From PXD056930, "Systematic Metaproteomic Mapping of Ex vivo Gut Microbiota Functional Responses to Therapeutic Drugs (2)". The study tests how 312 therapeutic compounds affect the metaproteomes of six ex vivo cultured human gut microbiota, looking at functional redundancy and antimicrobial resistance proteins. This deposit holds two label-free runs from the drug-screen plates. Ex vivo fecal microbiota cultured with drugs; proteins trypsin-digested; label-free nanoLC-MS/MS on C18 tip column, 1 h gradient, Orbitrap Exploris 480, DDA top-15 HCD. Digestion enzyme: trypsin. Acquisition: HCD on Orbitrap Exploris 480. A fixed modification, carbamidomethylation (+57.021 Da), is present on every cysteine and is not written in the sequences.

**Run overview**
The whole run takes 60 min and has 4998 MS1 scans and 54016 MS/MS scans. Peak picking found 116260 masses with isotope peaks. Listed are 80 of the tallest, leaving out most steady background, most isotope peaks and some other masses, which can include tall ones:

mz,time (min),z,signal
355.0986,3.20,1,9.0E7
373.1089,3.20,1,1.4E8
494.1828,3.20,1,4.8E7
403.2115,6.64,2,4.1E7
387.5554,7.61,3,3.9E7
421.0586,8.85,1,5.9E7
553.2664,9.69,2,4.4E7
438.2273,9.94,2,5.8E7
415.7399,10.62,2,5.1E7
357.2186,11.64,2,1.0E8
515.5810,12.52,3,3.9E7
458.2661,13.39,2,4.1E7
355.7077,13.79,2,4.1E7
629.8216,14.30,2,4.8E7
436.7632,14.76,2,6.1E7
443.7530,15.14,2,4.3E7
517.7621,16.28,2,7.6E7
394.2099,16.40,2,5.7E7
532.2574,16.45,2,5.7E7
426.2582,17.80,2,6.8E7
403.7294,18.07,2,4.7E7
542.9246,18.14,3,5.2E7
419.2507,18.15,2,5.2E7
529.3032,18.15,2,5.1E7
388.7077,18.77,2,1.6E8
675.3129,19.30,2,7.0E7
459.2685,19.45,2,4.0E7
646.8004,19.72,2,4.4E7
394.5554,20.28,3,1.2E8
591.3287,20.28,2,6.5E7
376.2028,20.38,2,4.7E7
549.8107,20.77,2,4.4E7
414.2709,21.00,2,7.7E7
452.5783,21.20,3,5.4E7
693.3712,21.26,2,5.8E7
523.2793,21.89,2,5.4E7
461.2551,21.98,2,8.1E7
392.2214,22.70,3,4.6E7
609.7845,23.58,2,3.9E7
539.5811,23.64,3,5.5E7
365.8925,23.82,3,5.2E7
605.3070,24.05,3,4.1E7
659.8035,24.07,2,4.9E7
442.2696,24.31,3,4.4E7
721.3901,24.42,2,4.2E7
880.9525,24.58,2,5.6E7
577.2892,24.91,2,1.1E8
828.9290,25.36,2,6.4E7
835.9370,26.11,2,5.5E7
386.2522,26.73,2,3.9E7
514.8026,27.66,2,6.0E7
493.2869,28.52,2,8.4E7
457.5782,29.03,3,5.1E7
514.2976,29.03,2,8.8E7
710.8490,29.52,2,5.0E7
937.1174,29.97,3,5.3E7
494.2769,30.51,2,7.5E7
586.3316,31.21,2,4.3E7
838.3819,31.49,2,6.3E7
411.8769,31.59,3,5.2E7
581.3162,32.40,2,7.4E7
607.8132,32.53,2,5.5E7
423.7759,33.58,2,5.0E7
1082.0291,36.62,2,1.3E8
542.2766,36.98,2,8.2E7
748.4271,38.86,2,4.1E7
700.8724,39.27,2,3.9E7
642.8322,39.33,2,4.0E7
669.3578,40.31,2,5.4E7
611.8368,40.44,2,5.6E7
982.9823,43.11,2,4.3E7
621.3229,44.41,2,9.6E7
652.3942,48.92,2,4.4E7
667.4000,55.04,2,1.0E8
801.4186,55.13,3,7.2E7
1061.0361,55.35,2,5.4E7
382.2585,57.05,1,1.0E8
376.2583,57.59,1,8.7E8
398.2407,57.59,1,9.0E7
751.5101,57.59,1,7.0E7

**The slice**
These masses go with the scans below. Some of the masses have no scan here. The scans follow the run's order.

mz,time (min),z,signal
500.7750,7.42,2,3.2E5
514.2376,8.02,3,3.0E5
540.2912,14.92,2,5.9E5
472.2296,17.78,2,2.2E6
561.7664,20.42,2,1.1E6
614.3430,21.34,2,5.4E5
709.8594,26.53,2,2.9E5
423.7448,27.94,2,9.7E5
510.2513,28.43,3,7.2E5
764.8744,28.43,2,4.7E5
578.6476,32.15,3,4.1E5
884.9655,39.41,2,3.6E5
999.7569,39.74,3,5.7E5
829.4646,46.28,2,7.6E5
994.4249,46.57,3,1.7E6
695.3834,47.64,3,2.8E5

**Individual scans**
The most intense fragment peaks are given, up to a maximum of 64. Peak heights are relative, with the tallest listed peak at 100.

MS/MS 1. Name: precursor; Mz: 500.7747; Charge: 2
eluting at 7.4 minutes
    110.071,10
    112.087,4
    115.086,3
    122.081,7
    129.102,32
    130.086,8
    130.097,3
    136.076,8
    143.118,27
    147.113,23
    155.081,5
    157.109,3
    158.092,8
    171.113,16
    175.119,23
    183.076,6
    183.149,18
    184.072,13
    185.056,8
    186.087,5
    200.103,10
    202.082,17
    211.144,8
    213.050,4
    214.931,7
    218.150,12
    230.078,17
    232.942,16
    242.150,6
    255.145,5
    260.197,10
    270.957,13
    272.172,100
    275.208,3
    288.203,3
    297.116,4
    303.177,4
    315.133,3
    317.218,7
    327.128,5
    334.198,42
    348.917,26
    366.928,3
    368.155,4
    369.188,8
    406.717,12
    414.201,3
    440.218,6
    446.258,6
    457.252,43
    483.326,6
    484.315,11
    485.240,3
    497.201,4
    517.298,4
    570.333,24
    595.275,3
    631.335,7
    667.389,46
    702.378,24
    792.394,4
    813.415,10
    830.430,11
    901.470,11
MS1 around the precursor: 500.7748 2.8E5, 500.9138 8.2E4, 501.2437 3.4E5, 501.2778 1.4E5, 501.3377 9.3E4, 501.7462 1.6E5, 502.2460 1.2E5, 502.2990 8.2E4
Interpreted peaks: 147.113 -> y1 | 218.150 -> y2 | 317.218 -> y3 | 446.258 -> y4 | 517.298 -> y5 | 631.335 -> y6 | 702.378 -> y7 | 830.430 -> y8 | 901.470 -> y9 | 171.113 -> b2 | 129.102 -> y1-H2O | 130.086 -> y1-NH3 | 813.415 -> y8-NH3 | 406.717 -> y8-H2O++ | 143.118 -> a2 | 414.201 -> internal NAEV
Matches:
#1 VAQANAEVAK (99%)

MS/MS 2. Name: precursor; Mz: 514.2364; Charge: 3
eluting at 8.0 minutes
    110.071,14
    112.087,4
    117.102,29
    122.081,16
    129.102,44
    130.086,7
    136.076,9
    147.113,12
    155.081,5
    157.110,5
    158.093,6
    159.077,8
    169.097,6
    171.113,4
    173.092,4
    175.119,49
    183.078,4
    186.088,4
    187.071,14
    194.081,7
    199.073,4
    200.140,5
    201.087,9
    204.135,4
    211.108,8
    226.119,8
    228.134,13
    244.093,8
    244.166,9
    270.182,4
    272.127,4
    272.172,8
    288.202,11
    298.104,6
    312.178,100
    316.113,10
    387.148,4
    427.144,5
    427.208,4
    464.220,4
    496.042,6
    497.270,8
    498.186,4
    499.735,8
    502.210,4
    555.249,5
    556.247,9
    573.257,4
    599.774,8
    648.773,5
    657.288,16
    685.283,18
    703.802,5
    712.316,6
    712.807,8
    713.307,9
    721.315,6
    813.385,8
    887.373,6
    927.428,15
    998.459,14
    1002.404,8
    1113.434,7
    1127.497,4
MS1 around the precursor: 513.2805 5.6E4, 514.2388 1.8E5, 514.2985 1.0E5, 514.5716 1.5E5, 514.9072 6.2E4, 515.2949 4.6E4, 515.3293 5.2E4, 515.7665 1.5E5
Interpreted peaks: 175.119 -> y1 | 312.178 -> y2 | 427.208 -> y3 | 556.247 -> y4 | 685.283 -> y5 | 813.385 -> y6 | 927.428 -> y7 | 464.220 -> y7++ | 998.459 -> y8 | 499.735 -> y8++ | 1127.497 -> y9 | 599.774 -> y10++ | 657.288 -> y11++ | 721.315 -> y12++ | 228.134 -> b2 | 157.110 -> y1-H2O | 158.093 -> y1-NH3 | 555.249 -> y9-H2O++ | 648.773 -> y11-NH3++ | 712.316 -> y12-H2O++ | 712.807 -> y12-NH3++ | 211.108 -> b2-NH3 | 200.140 -> a2 | 159.077 -> internal DA-CO | 173.092 -> internal AE-CO | 183.078 -> internal AE-H2O | 186.088 -> internal AN | 187.071 -> internal DA | 201.087 -> internal AE | 244.093 -> internal QD | 298.104 -> internal DAE-H2O | 316.113 -> internal DAE | 387.148 -> internal DAEA | 502.210 -> internal KEED | 110.071 -> H immonium | 112.087 -> R-NH3 immonium | 713.307 -> y12-NH3++ iso1
Matches:
#1 VQDAEANKEEDHR (99%)

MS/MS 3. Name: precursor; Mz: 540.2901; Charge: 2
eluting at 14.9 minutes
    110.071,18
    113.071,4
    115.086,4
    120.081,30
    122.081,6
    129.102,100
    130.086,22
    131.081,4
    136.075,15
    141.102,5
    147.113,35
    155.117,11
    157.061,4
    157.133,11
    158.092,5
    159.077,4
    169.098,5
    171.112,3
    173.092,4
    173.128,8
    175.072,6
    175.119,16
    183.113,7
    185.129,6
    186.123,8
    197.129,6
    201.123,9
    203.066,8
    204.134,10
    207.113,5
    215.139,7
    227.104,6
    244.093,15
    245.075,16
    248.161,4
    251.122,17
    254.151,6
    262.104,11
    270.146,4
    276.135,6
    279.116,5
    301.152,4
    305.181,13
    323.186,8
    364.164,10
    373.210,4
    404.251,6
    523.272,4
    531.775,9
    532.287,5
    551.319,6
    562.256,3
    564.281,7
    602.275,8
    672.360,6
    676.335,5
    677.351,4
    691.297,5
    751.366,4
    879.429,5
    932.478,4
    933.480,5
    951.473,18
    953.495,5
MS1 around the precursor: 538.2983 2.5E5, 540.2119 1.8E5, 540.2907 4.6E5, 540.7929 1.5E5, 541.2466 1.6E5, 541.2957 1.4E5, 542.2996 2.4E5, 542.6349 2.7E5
Interpreted peaks: 147.113 -> y1 | 248.161 -> y2 | 305.181 -> y3 | 404.251 -> y4 | 551.319 -> y5 | 951.473 -> y9 | 186.123 -> b2 | 301.152 -> b3 | 676.335 -> b6 | 933.480 -> b9 | 129.102 -> y1-H2O | 130.086 -> y1-NH3 | 169.098 -> b2-NH3 | 531.775 -> prec-NH3++ | 120.081 -> F immonium
Matches:
#1 KGDEVFVGTK (99%)

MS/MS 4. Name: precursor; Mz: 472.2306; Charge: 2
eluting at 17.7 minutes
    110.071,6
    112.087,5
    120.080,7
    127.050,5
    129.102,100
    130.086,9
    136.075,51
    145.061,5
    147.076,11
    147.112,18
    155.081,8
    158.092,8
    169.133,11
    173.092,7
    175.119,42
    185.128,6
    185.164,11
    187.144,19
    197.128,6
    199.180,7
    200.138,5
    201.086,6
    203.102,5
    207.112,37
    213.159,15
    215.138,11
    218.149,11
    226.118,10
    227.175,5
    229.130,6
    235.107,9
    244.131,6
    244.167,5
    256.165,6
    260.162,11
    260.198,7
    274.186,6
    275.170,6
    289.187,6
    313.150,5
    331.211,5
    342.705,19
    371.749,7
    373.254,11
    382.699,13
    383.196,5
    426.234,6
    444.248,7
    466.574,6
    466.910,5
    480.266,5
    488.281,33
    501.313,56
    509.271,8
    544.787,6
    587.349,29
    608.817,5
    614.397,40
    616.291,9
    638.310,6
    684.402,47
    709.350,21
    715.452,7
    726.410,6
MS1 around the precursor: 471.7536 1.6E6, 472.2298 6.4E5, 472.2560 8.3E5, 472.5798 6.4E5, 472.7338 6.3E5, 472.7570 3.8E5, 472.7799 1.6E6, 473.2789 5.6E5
Interpreted peaks: 147.112 -> y1 | 218.149 -> y2 | 275.170 -> y3 | 509.271 -> y5 | 638.310 -> y6 | 709.350 -> y7 | 235.107 -> b2 | 129.102 -> y1-H2O | 130.086 -> y1-NH3 | 200.138 -> y2-H2O | 207.112 -> a2 | 120.080 -> F immonium | 136.075 -> Y immonium
Matches:
#1 AYAESFGAK (99%)
Likely interfering peptide: GSNPVDVVR, charge 2, m/z 471.75; its peaks: 145.061 -> b2 | 175.119 -> y1 | 274.186 -> y2 | 373.254 -> y3 | 488.281 -> y4 | 587.349 -> y5 | 684.402 -> y6

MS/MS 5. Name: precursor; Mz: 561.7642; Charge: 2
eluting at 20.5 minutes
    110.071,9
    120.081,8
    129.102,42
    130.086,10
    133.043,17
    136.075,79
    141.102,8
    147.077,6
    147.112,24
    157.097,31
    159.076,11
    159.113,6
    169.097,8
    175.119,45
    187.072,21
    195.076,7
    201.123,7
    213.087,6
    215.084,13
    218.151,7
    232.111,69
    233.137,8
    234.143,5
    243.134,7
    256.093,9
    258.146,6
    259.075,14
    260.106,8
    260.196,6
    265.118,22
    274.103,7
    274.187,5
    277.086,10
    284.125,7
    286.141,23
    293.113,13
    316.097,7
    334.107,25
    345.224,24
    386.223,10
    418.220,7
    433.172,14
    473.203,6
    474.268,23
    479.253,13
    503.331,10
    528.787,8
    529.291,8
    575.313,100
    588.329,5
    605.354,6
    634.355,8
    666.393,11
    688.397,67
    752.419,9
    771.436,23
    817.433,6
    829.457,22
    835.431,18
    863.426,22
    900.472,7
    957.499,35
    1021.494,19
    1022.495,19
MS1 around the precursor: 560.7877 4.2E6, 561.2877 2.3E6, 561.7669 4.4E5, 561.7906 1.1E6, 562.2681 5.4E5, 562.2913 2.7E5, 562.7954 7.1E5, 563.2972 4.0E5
Interpreted peaks: 147.112 -> y1 | 260.196 -> y2 | 634.355 -> y6 | 863.426 -> y8 | 260.106 -> b2 | 129.102 -> y1-H2O | 130.086 -> y1-NH3 | 133.043 -> a1 | 232.111 -> a2
Matches:
#1 CVNDAATMIK (90%)
Likely interfering peptide: VGEM(ox)ITEAVR, charge 2, m/z 560.79; its peaks: 157.097 -> b2 | 175.119 -> y1 | 274.187 -> y2 | 286.141 -> b3 | 345.224 -> y3 | 433.172 -> b4 | 474.268 -> y4 | 575.313 -> y5 | 688.397 -> y6 | 835.431 -> y7 | 1021.494 -> y9

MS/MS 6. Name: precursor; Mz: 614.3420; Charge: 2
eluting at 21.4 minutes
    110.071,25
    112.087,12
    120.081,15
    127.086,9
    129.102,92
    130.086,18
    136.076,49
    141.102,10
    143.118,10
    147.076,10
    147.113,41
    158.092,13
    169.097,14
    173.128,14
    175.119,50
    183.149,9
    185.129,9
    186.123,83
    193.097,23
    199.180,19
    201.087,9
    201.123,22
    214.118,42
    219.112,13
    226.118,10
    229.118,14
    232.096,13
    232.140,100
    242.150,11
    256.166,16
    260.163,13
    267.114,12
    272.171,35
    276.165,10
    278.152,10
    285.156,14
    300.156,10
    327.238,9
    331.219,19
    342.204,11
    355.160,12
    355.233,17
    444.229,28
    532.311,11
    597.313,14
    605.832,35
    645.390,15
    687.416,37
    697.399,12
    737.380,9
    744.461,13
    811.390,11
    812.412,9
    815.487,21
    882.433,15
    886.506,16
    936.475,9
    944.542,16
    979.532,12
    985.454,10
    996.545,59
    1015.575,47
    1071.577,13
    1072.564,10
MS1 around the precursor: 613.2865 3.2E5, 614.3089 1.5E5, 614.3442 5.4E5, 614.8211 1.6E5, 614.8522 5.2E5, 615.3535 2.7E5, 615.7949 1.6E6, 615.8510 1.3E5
Interpreted peaks: 175.119 -> y1 | 232.140 -> y2 | 1071.577 -> y10 | 697.399 -> b6 | 996.545 -> b9 | 158.092 -> y1-NH3 | 276.165 -> b5-NH3++ | 605.832 -> prec-NH3++ | 300.156 -> internal LAD | 112.087 -> R-NH3 immonium
Matches:
#1 RLVAQELADGR (90%)

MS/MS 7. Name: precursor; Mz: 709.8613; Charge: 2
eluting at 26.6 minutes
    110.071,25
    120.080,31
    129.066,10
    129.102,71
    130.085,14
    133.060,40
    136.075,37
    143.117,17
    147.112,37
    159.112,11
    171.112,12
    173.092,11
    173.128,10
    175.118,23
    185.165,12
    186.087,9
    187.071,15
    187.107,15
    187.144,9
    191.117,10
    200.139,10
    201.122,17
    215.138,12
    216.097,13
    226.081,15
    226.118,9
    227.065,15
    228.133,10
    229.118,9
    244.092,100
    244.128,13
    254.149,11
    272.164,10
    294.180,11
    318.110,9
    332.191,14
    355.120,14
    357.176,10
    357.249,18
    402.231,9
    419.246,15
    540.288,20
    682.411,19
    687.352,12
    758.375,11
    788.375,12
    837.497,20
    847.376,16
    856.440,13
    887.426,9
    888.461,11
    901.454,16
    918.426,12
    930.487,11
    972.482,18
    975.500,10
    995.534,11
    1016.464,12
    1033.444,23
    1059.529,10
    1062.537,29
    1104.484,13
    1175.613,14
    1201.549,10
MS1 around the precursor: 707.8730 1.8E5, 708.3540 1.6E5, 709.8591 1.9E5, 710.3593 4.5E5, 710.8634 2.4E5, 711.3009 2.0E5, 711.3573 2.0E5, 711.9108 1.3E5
Interpreted peaks: 147.112 -> y1 | 332.191 -> y3 | 888.461 -> y8 | 975.500 -> y9 | 1062.537 -> y10 | 1175.613 -> y11 | 244.092 -> b2 | 357.176 -> b3 | 1201.549 -> b11 | 129.102 -> y1-H2O | 130.085 -> y1-NH3 | 200.139 -> y2-H2O | 201.122 -> y2-NH3 | 226.081 -> b2-H2O | 227.065 -> b2-NH3 | 216.097 -> a2
Matches:
#1 DQLSSDVQTLNAK (99%)

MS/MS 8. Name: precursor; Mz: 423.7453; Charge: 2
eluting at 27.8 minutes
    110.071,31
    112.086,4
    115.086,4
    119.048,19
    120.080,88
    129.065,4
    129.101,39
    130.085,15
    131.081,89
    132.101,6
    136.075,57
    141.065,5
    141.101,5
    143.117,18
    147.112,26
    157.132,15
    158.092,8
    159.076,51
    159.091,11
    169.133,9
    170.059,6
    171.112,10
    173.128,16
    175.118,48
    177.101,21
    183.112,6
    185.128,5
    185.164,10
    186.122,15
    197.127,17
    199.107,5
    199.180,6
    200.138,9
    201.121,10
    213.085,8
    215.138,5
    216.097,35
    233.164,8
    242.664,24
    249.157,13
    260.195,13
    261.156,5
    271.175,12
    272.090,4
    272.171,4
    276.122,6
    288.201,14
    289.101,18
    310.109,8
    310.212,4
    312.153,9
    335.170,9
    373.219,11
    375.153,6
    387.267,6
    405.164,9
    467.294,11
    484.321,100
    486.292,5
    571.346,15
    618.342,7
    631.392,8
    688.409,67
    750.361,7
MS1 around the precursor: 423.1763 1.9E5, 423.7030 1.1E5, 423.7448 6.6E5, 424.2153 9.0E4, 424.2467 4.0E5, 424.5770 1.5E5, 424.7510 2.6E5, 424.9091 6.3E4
Interpreted peaks: 175.118 -> y1 | 288.201 -> y2 | 387.267 -> y3 | 484.321 -> y4 | 242.664 -> y4++ | 631.392 -> y5 | 688.409 -> y6 | 159.076 -> b2 | 216.097 -> b3 | 158.092 -> y1-NH3 | 271.175 -> y2-NH3 | 467.294 -> y4-NH3 | 141.065 -> b2-H2O | 131.081 -> a2 | 129.065 -> internal AG | 169.133 -> internal PV-CO | 197.127 -> internal PV | 310.212 -> internal PVI | 112.086 -> R-NH3 immonium | 120.080 -> F immonium
Matches:
#1 SAGFPVIR (99%)

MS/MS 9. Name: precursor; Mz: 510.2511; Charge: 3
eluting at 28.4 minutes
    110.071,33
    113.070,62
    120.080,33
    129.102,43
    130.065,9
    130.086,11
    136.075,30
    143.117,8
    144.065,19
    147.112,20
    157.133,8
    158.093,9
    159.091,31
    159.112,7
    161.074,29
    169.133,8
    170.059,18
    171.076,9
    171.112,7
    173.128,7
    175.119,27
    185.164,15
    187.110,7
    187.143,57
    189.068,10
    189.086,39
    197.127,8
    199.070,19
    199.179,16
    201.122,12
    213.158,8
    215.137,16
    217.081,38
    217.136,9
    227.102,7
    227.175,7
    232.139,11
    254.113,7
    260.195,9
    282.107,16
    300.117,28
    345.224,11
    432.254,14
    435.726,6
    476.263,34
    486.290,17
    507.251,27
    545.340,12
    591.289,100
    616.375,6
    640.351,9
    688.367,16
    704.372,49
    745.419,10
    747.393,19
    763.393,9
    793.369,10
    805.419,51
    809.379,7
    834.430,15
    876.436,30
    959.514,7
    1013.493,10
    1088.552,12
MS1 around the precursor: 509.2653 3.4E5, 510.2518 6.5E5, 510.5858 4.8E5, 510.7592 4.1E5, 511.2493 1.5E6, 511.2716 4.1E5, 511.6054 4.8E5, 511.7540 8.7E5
Interpreted peaks: 175.119 -> y1 | 432.254 -> y4 | 545.340 -> y5 | 747.393 -> y7 | 876.436 -> y8 | 1013.493 -> y9 | 507.251 -> y9++ | 189.068 -> b2 | 158.093 -> y1-NH3 | 161.074 -> a2 | 110.071 -> H immonium
Matches:
#1 GMVDIHESDIASVR (99%)

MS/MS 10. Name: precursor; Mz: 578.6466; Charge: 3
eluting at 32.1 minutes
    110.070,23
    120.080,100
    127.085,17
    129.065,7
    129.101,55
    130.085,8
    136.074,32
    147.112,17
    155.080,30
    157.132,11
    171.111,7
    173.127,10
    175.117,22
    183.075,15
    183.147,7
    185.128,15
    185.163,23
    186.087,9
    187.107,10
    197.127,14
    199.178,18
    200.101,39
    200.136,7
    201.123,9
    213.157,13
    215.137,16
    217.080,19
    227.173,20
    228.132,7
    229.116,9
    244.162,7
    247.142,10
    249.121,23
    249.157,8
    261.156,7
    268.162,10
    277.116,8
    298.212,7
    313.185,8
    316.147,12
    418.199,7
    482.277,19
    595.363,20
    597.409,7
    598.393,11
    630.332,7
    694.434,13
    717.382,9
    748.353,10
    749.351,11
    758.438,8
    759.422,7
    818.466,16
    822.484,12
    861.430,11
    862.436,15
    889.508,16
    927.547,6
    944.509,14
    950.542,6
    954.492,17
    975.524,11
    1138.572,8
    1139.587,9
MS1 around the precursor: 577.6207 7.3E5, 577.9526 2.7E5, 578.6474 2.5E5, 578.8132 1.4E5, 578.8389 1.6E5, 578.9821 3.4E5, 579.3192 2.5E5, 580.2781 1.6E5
Interpreted peaks: 175.117 -> y1 | 482.277 -> y4 | 595.363 -> y5 | 694.434 -> y6 | 822.484 -> y7 | 950.542 -> y8 | 200.101 -> b2 | 313.185 -> b3 | 183.075 -> b2-NH3 | 110.070 -> H immonium
Matches:
#1 AQLLDENQQVIGHLR (99%)

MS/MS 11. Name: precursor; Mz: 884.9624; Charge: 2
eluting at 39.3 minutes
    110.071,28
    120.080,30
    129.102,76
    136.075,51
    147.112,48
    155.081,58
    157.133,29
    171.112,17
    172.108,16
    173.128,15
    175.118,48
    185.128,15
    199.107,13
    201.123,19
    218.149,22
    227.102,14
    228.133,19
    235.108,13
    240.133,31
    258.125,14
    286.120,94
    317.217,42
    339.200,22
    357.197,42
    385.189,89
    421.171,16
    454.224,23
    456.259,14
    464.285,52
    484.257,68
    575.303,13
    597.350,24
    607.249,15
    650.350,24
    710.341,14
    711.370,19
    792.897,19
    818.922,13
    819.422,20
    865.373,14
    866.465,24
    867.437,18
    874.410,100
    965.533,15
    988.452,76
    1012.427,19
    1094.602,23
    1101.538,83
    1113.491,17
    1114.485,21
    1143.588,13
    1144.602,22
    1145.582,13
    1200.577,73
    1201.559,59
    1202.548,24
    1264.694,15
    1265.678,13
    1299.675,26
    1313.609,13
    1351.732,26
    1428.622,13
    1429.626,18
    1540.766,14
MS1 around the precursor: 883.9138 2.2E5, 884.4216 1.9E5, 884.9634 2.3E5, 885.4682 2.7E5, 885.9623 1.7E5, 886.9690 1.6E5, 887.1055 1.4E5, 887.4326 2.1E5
Interpreted peaks: 147.112 -> y1 | 218.149 -> y2 | 575.303 -> y5 | 874.410 -> y8 | 988.452 -> y9 | 1101.538 -> y10 | 1299.675 -> y12 | 792.897 -> y15++ | 185.128 -> b2 | 339.200 -> b4 | 129.102 -> y1-H2O | 201.123 -> y2-NH3 | 157.133 -> a2 | 286.120 -> internal PGM | 385.189 -> internal PGMV | 484.257 -> internal PGMVV
Matches:
#1 AIPGMVVINPSDDIEAK (99%)

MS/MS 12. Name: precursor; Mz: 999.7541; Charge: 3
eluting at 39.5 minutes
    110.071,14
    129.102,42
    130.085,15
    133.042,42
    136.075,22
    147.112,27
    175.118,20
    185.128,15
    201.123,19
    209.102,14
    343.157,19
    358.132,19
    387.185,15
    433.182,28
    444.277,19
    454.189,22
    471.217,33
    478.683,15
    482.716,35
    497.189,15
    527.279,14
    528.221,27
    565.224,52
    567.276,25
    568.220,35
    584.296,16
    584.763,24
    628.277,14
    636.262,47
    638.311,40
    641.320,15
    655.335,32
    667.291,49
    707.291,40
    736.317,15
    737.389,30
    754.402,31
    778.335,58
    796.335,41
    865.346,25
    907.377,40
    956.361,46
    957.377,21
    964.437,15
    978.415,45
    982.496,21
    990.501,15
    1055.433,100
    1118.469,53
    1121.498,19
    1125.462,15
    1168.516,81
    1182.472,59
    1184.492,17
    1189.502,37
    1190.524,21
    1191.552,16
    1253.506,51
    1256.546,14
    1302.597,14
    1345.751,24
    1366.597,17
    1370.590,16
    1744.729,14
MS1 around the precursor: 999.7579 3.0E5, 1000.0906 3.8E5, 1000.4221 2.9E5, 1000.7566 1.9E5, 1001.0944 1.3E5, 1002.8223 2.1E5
Interpreted peaks: 147.112 -> y1 | 565.224 -> y4 | 636.262 -> y5 | 707.291 -> y6 | 778.335 -> y7 | 907.377 -> y8 | 454.189 -> y8++ | 978.415 -> y9 | 1182.472 -> y11 | 1253.506 -> y12 | 1366.597 -> y13 | 209.102 -> b2 | 497.189 -> b5 | 568.220 -> b6 | 667.291 -> b7 | 796.335 -> b8 | 956.361 -> b9 | 478.683 -> b9++ | 1055.433 -> b10 | 528.221 -> b10++ | 1168.516 -> b11 | 584.763 -> b11++ | 628.277 -> b12++ | 736.317 -> b14++ | 1744.729 -> b16 | 129.102 -> y1-H2O | 130.085 -> y1-NH3 | 387.185 -> y3-H2O | 1118.469 -> y11-CH4SO | 1189.502 -> y12-CH4SO | 1302.597 -> y13-CH4SO | 185.128 -> internal IA | 201.123 -> internal IS | 343.157 -> internal AEAA | 110.071 -> H immonium | 133.042 -> C(cam) immonium
Matches:
#1 HACGAAVECVISDTCIAGM(ox)AEAAACEEK (99%)

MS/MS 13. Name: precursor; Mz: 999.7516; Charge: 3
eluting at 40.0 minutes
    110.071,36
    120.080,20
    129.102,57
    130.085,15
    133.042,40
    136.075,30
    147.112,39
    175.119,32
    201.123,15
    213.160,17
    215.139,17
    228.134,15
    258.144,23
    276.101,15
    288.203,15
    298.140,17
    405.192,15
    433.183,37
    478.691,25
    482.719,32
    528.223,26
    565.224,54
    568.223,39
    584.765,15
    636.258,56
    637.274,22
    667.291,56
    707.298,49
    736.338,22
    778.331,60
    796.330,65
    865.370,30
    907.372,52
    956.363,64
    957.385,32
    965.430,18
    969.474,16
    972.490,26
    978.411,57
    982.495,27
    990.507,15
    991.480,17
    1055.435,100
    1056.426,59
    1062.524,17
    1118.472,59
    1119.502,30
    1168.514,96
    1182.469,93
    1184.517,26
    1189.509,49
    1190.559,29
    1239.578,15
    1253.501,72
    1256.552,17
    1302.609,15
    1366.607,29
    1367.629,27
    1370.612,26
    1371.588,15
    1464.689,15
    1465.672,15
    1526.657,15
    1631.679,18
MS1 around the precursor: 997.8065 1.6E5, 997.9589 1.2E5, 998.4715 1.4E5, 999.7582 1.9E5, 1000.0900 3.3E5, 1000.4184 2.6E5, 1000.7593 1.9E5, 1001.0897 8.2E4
Same precursor as scan 12 and at about the same time. The peaks in common include that scan's y5, y6, y7, y8, y9, y11, y12 and y13.
Interpreted peaks: 147.112 -> y1 | 405.192 -> y3 | 565.224 -> y4 | 636.258 -> y5 | 707.298 -> y6 | 778.331 -> y7 | 907.372 -> y8 | 978.411 -> y9 | 1182.469 -> y11 | 1253.501 -> y12 | 1366.607 -> y13 | 568.223 -> b6 | 667.291 -> b7 | 796.330 -> b8 | 956.363 -> b9 | 478.691 -> b9++ | 1055.435 -> b10 | 528.223 -> b10++ | 1168.514 -> b11 | 584.765 -> b11++ | 1631.679 -> b15 | 129.102 -> y1-H2O | 130.085 -> y1-NH3 | 258.144 -> y2-H2O | 1118.472 -> y11-CH4SO | 1189.509 -> y12-CH4SO | 201.123 -> internal IS | 213.160 -> internal VI | 276.101 -> internal AGM(ox) | 110.071 -> H immonium | 133.042 -> C(cam) immonium
Matches:
#1 HACGAAVECVISDTCIAGM(ox)AEAAACEEK (99%)

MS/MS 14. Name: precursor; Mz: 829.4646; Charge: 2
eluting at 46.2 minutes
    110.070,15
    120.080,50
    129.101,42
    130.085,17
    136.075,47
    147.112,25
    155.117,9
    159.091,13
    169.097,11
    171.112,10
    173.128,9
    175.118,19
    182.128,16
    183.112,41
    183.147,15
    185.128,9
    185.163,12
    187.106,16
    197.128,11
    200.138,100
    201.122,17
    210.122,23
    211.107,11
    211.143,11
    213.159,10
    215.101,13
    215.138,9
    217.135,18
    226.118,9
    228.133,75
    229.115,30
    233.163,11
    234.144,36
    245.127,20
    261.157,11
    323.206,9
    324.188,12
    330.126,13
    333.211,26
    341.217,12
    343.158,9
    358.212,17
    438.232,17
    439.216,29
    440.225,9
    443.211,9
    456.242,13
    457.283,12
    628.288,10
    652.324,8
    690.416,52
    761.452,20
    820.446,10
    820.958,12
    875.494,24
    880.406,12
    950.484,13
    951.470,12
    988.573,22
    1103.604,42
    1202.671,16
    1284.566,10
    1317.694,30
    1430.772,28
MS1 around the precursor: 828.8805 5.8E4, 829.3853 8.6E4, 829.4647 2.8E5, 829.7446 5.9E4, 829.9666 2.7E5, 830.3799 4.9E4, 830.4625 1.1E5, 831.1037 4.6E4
Interpreted peaks: 147.112 -> y1 | 234.144 -> y2 | 333.211 -> y3 | 690.416 -> y6 | 1202.671 -> y11 | 1317.694 -> y12 | 1430.772 -> y13 | 228.133 -> b2 | 341.217 -> b3 | 456.242 -> b4 | 129.101 -> y1-H2O | 130.085 -> y1-NH3 | 210.122 -> b2-H2O | 211.107 -> b2-NH3 | 323.206 -> b3-H2O | 324.188 -> b3-NH3 | 438.232 -> b4-H2O | 439.216 -> b4-NH3 | 950.484 -> b9-H2O | 951.470 -> b9-NH3 | 200.138 -> a2 | 820.446 -> prec-H2O++ | 169.097 -> internal VS-H2O | 185.163 -> internal VI-CO | 187.106 -> internal VS | 201.122 -> internal ID-CO | 213.159 -> internal VI | 229.115 -> internal ID | 233.163 -> internal FI-CO | 245.127 -> internal PF | 261.157 -> internal FI | 343.158 -> internal DLN | 358.212 -> internal PFI | 120.080 -> F immonium
Matches:
#1 QVIDIDLNGPFIVSK (99%)

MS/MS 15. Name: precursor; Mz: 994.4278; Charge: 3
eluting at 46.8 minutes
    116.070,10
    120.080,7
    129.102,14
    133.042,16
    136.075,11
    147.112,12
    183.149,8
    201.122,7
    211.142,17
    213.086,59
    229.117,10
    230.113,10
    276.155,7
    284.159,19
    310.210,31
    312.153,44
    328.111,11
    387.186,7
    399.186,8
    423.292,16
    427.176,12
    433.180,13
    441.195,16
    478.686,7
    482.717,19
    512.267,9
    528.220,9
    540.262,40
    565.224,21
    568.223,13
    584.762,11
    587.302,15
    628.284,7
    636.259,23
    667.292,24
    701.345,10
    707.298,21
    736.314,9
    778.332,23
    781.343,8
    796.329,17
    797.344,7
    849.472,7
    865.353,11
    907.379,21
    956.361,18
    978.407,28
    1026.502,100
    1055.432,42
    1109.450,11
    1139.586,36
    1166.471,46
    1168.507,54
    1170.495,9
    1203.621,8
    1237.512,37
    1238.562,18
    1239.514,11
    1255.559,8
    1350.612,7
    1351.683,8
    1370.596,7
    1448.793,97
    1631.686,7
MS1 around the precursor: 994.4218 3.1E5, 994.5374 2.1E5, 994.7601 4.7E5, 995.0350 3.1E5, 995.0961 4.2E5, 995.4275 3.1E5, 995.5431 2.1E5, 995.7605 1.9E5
Against scan 13, the neutral mass is about 15.97 Da lighter. Recurring here: that scan's b11++, y1, y4, y5, y6, y7, y8 and y9. Moved by the same mass: scan 13's y12 to 1237.512, y13 to 1350.612.
Interpreted peaks: 147.112 -> y1 | 276.155 -> y2 | 565.224 -> y4 | 636.259 -> y5 | 707.298 -> y6 | 778.332 -> y7 | 907.379 -> y8 | 978.407 -> y9 | 1109.450 -> y10 | 1166.471 -> y11 | 1237.512 -> y12 | 1350.612 -> y13 | 568.223 -> b6 | 667.292 -> b7 | 796.329 -> b8 | 956.361 -> b9 | 478.686 -> b9++ | 1055.432 -> b10 | 528.220 -> b10++ | 1168.507 -> b11 | 584.762 -> b11++ | 1255.559 -> b12 | 628.284 -> b12++ | 1370.596 -> b13 | 736.314 -> b14++ | 129.102 -> y1-H2O | 387.186 -> y3-H2O | 797.344 -> y15-H2O++ | 201.122 -> internal IS | 229.117 -> internal VE | 133.042 -> C(cam) immonium
Matches:
#1 HACGAAVECVISDTCIAGMAEAAACEEK (99%)

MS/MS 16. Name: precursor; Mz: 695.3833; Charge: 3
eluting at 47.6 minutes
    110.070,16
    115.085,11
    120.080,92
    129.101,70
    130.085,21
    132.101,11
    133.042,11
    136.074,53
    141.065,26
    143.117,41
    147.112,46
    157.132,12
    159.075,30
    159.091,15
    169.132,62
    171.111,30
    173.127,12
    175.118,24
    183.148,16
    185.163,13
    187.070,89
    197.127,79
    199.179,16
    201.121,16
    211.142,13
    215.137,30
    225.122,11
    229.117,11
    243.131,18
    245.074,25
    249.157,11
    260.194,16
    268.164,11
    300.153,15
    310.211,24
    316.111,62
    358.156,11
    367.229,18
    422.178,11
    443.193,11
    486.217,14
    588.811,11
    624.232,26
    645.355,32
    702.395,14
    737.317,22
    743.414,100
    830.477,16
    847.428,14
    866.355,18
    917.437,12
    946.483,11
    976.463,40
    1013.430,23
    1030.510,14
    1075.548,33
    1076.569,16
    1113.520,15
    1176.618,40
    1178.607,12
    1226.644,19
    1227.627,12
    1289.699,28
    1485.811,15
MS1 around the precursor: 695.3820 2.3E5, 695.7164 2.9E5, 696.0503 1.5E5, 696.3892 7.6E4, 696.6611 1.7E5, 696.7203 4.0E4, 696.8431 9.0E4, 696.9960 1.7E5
Interpreted peaks: 147.112 -> y1 | 260.194 -> y2 | 702.395 -> y6 | 1176.618 -> y10 | 588.811 -> y10++ | 1289.699 -> y11 | 645.355 -> y11++ | 1485.811 -> y13 | 743.414 -> y13++ | 187.070 -> b2 | 316.111 -> b3 | 486.217 -> b5 | 129.101 -> y1-H2O | 130.085 -> y1-NH3 | 159.075 -> a2 | 268.164 -> internal GIP | 300.153 -> internal ELG | 310.211 -> internal IPV | 358.156 -> internal DEL | 367.229 -> internal GIPV
Matches:
#1 ADELGIPVITNMKAEELIK (99%)

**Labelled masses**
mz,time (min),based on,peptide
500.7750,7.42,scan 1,VAQANAEVAK
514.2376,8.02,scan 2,VQDAEANKEEDHR
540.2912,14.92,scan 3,KGDEVFVGTK
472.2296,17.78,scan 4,AYAESFGAK
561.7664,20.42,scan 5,CVNDAATMIK
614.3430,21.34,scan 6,RLVAQELADGR
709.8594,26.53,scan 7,DQLSSDVQTLNAK
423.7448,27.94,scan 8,SAGFPVIR
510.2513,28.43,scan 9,GMVDIHESDIASVR
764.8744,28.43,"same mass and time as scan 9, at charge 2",GMVDIHESDIASVR
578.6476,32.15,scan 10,AQLLDENQQVIGHLR
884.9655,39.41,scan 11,AIPGMVVINPSDDIEAK
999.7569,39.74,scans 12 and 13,HACGAAVECVISDTCIAGM(ox)AEAAACEEK
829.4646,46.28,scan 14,QVIDIDLNGPFIVSK
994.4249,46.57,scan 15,HACGAAVECVISDTCIAGMAEAAACEEK
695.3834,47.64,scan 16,ADELGIPVITNMKAEELIK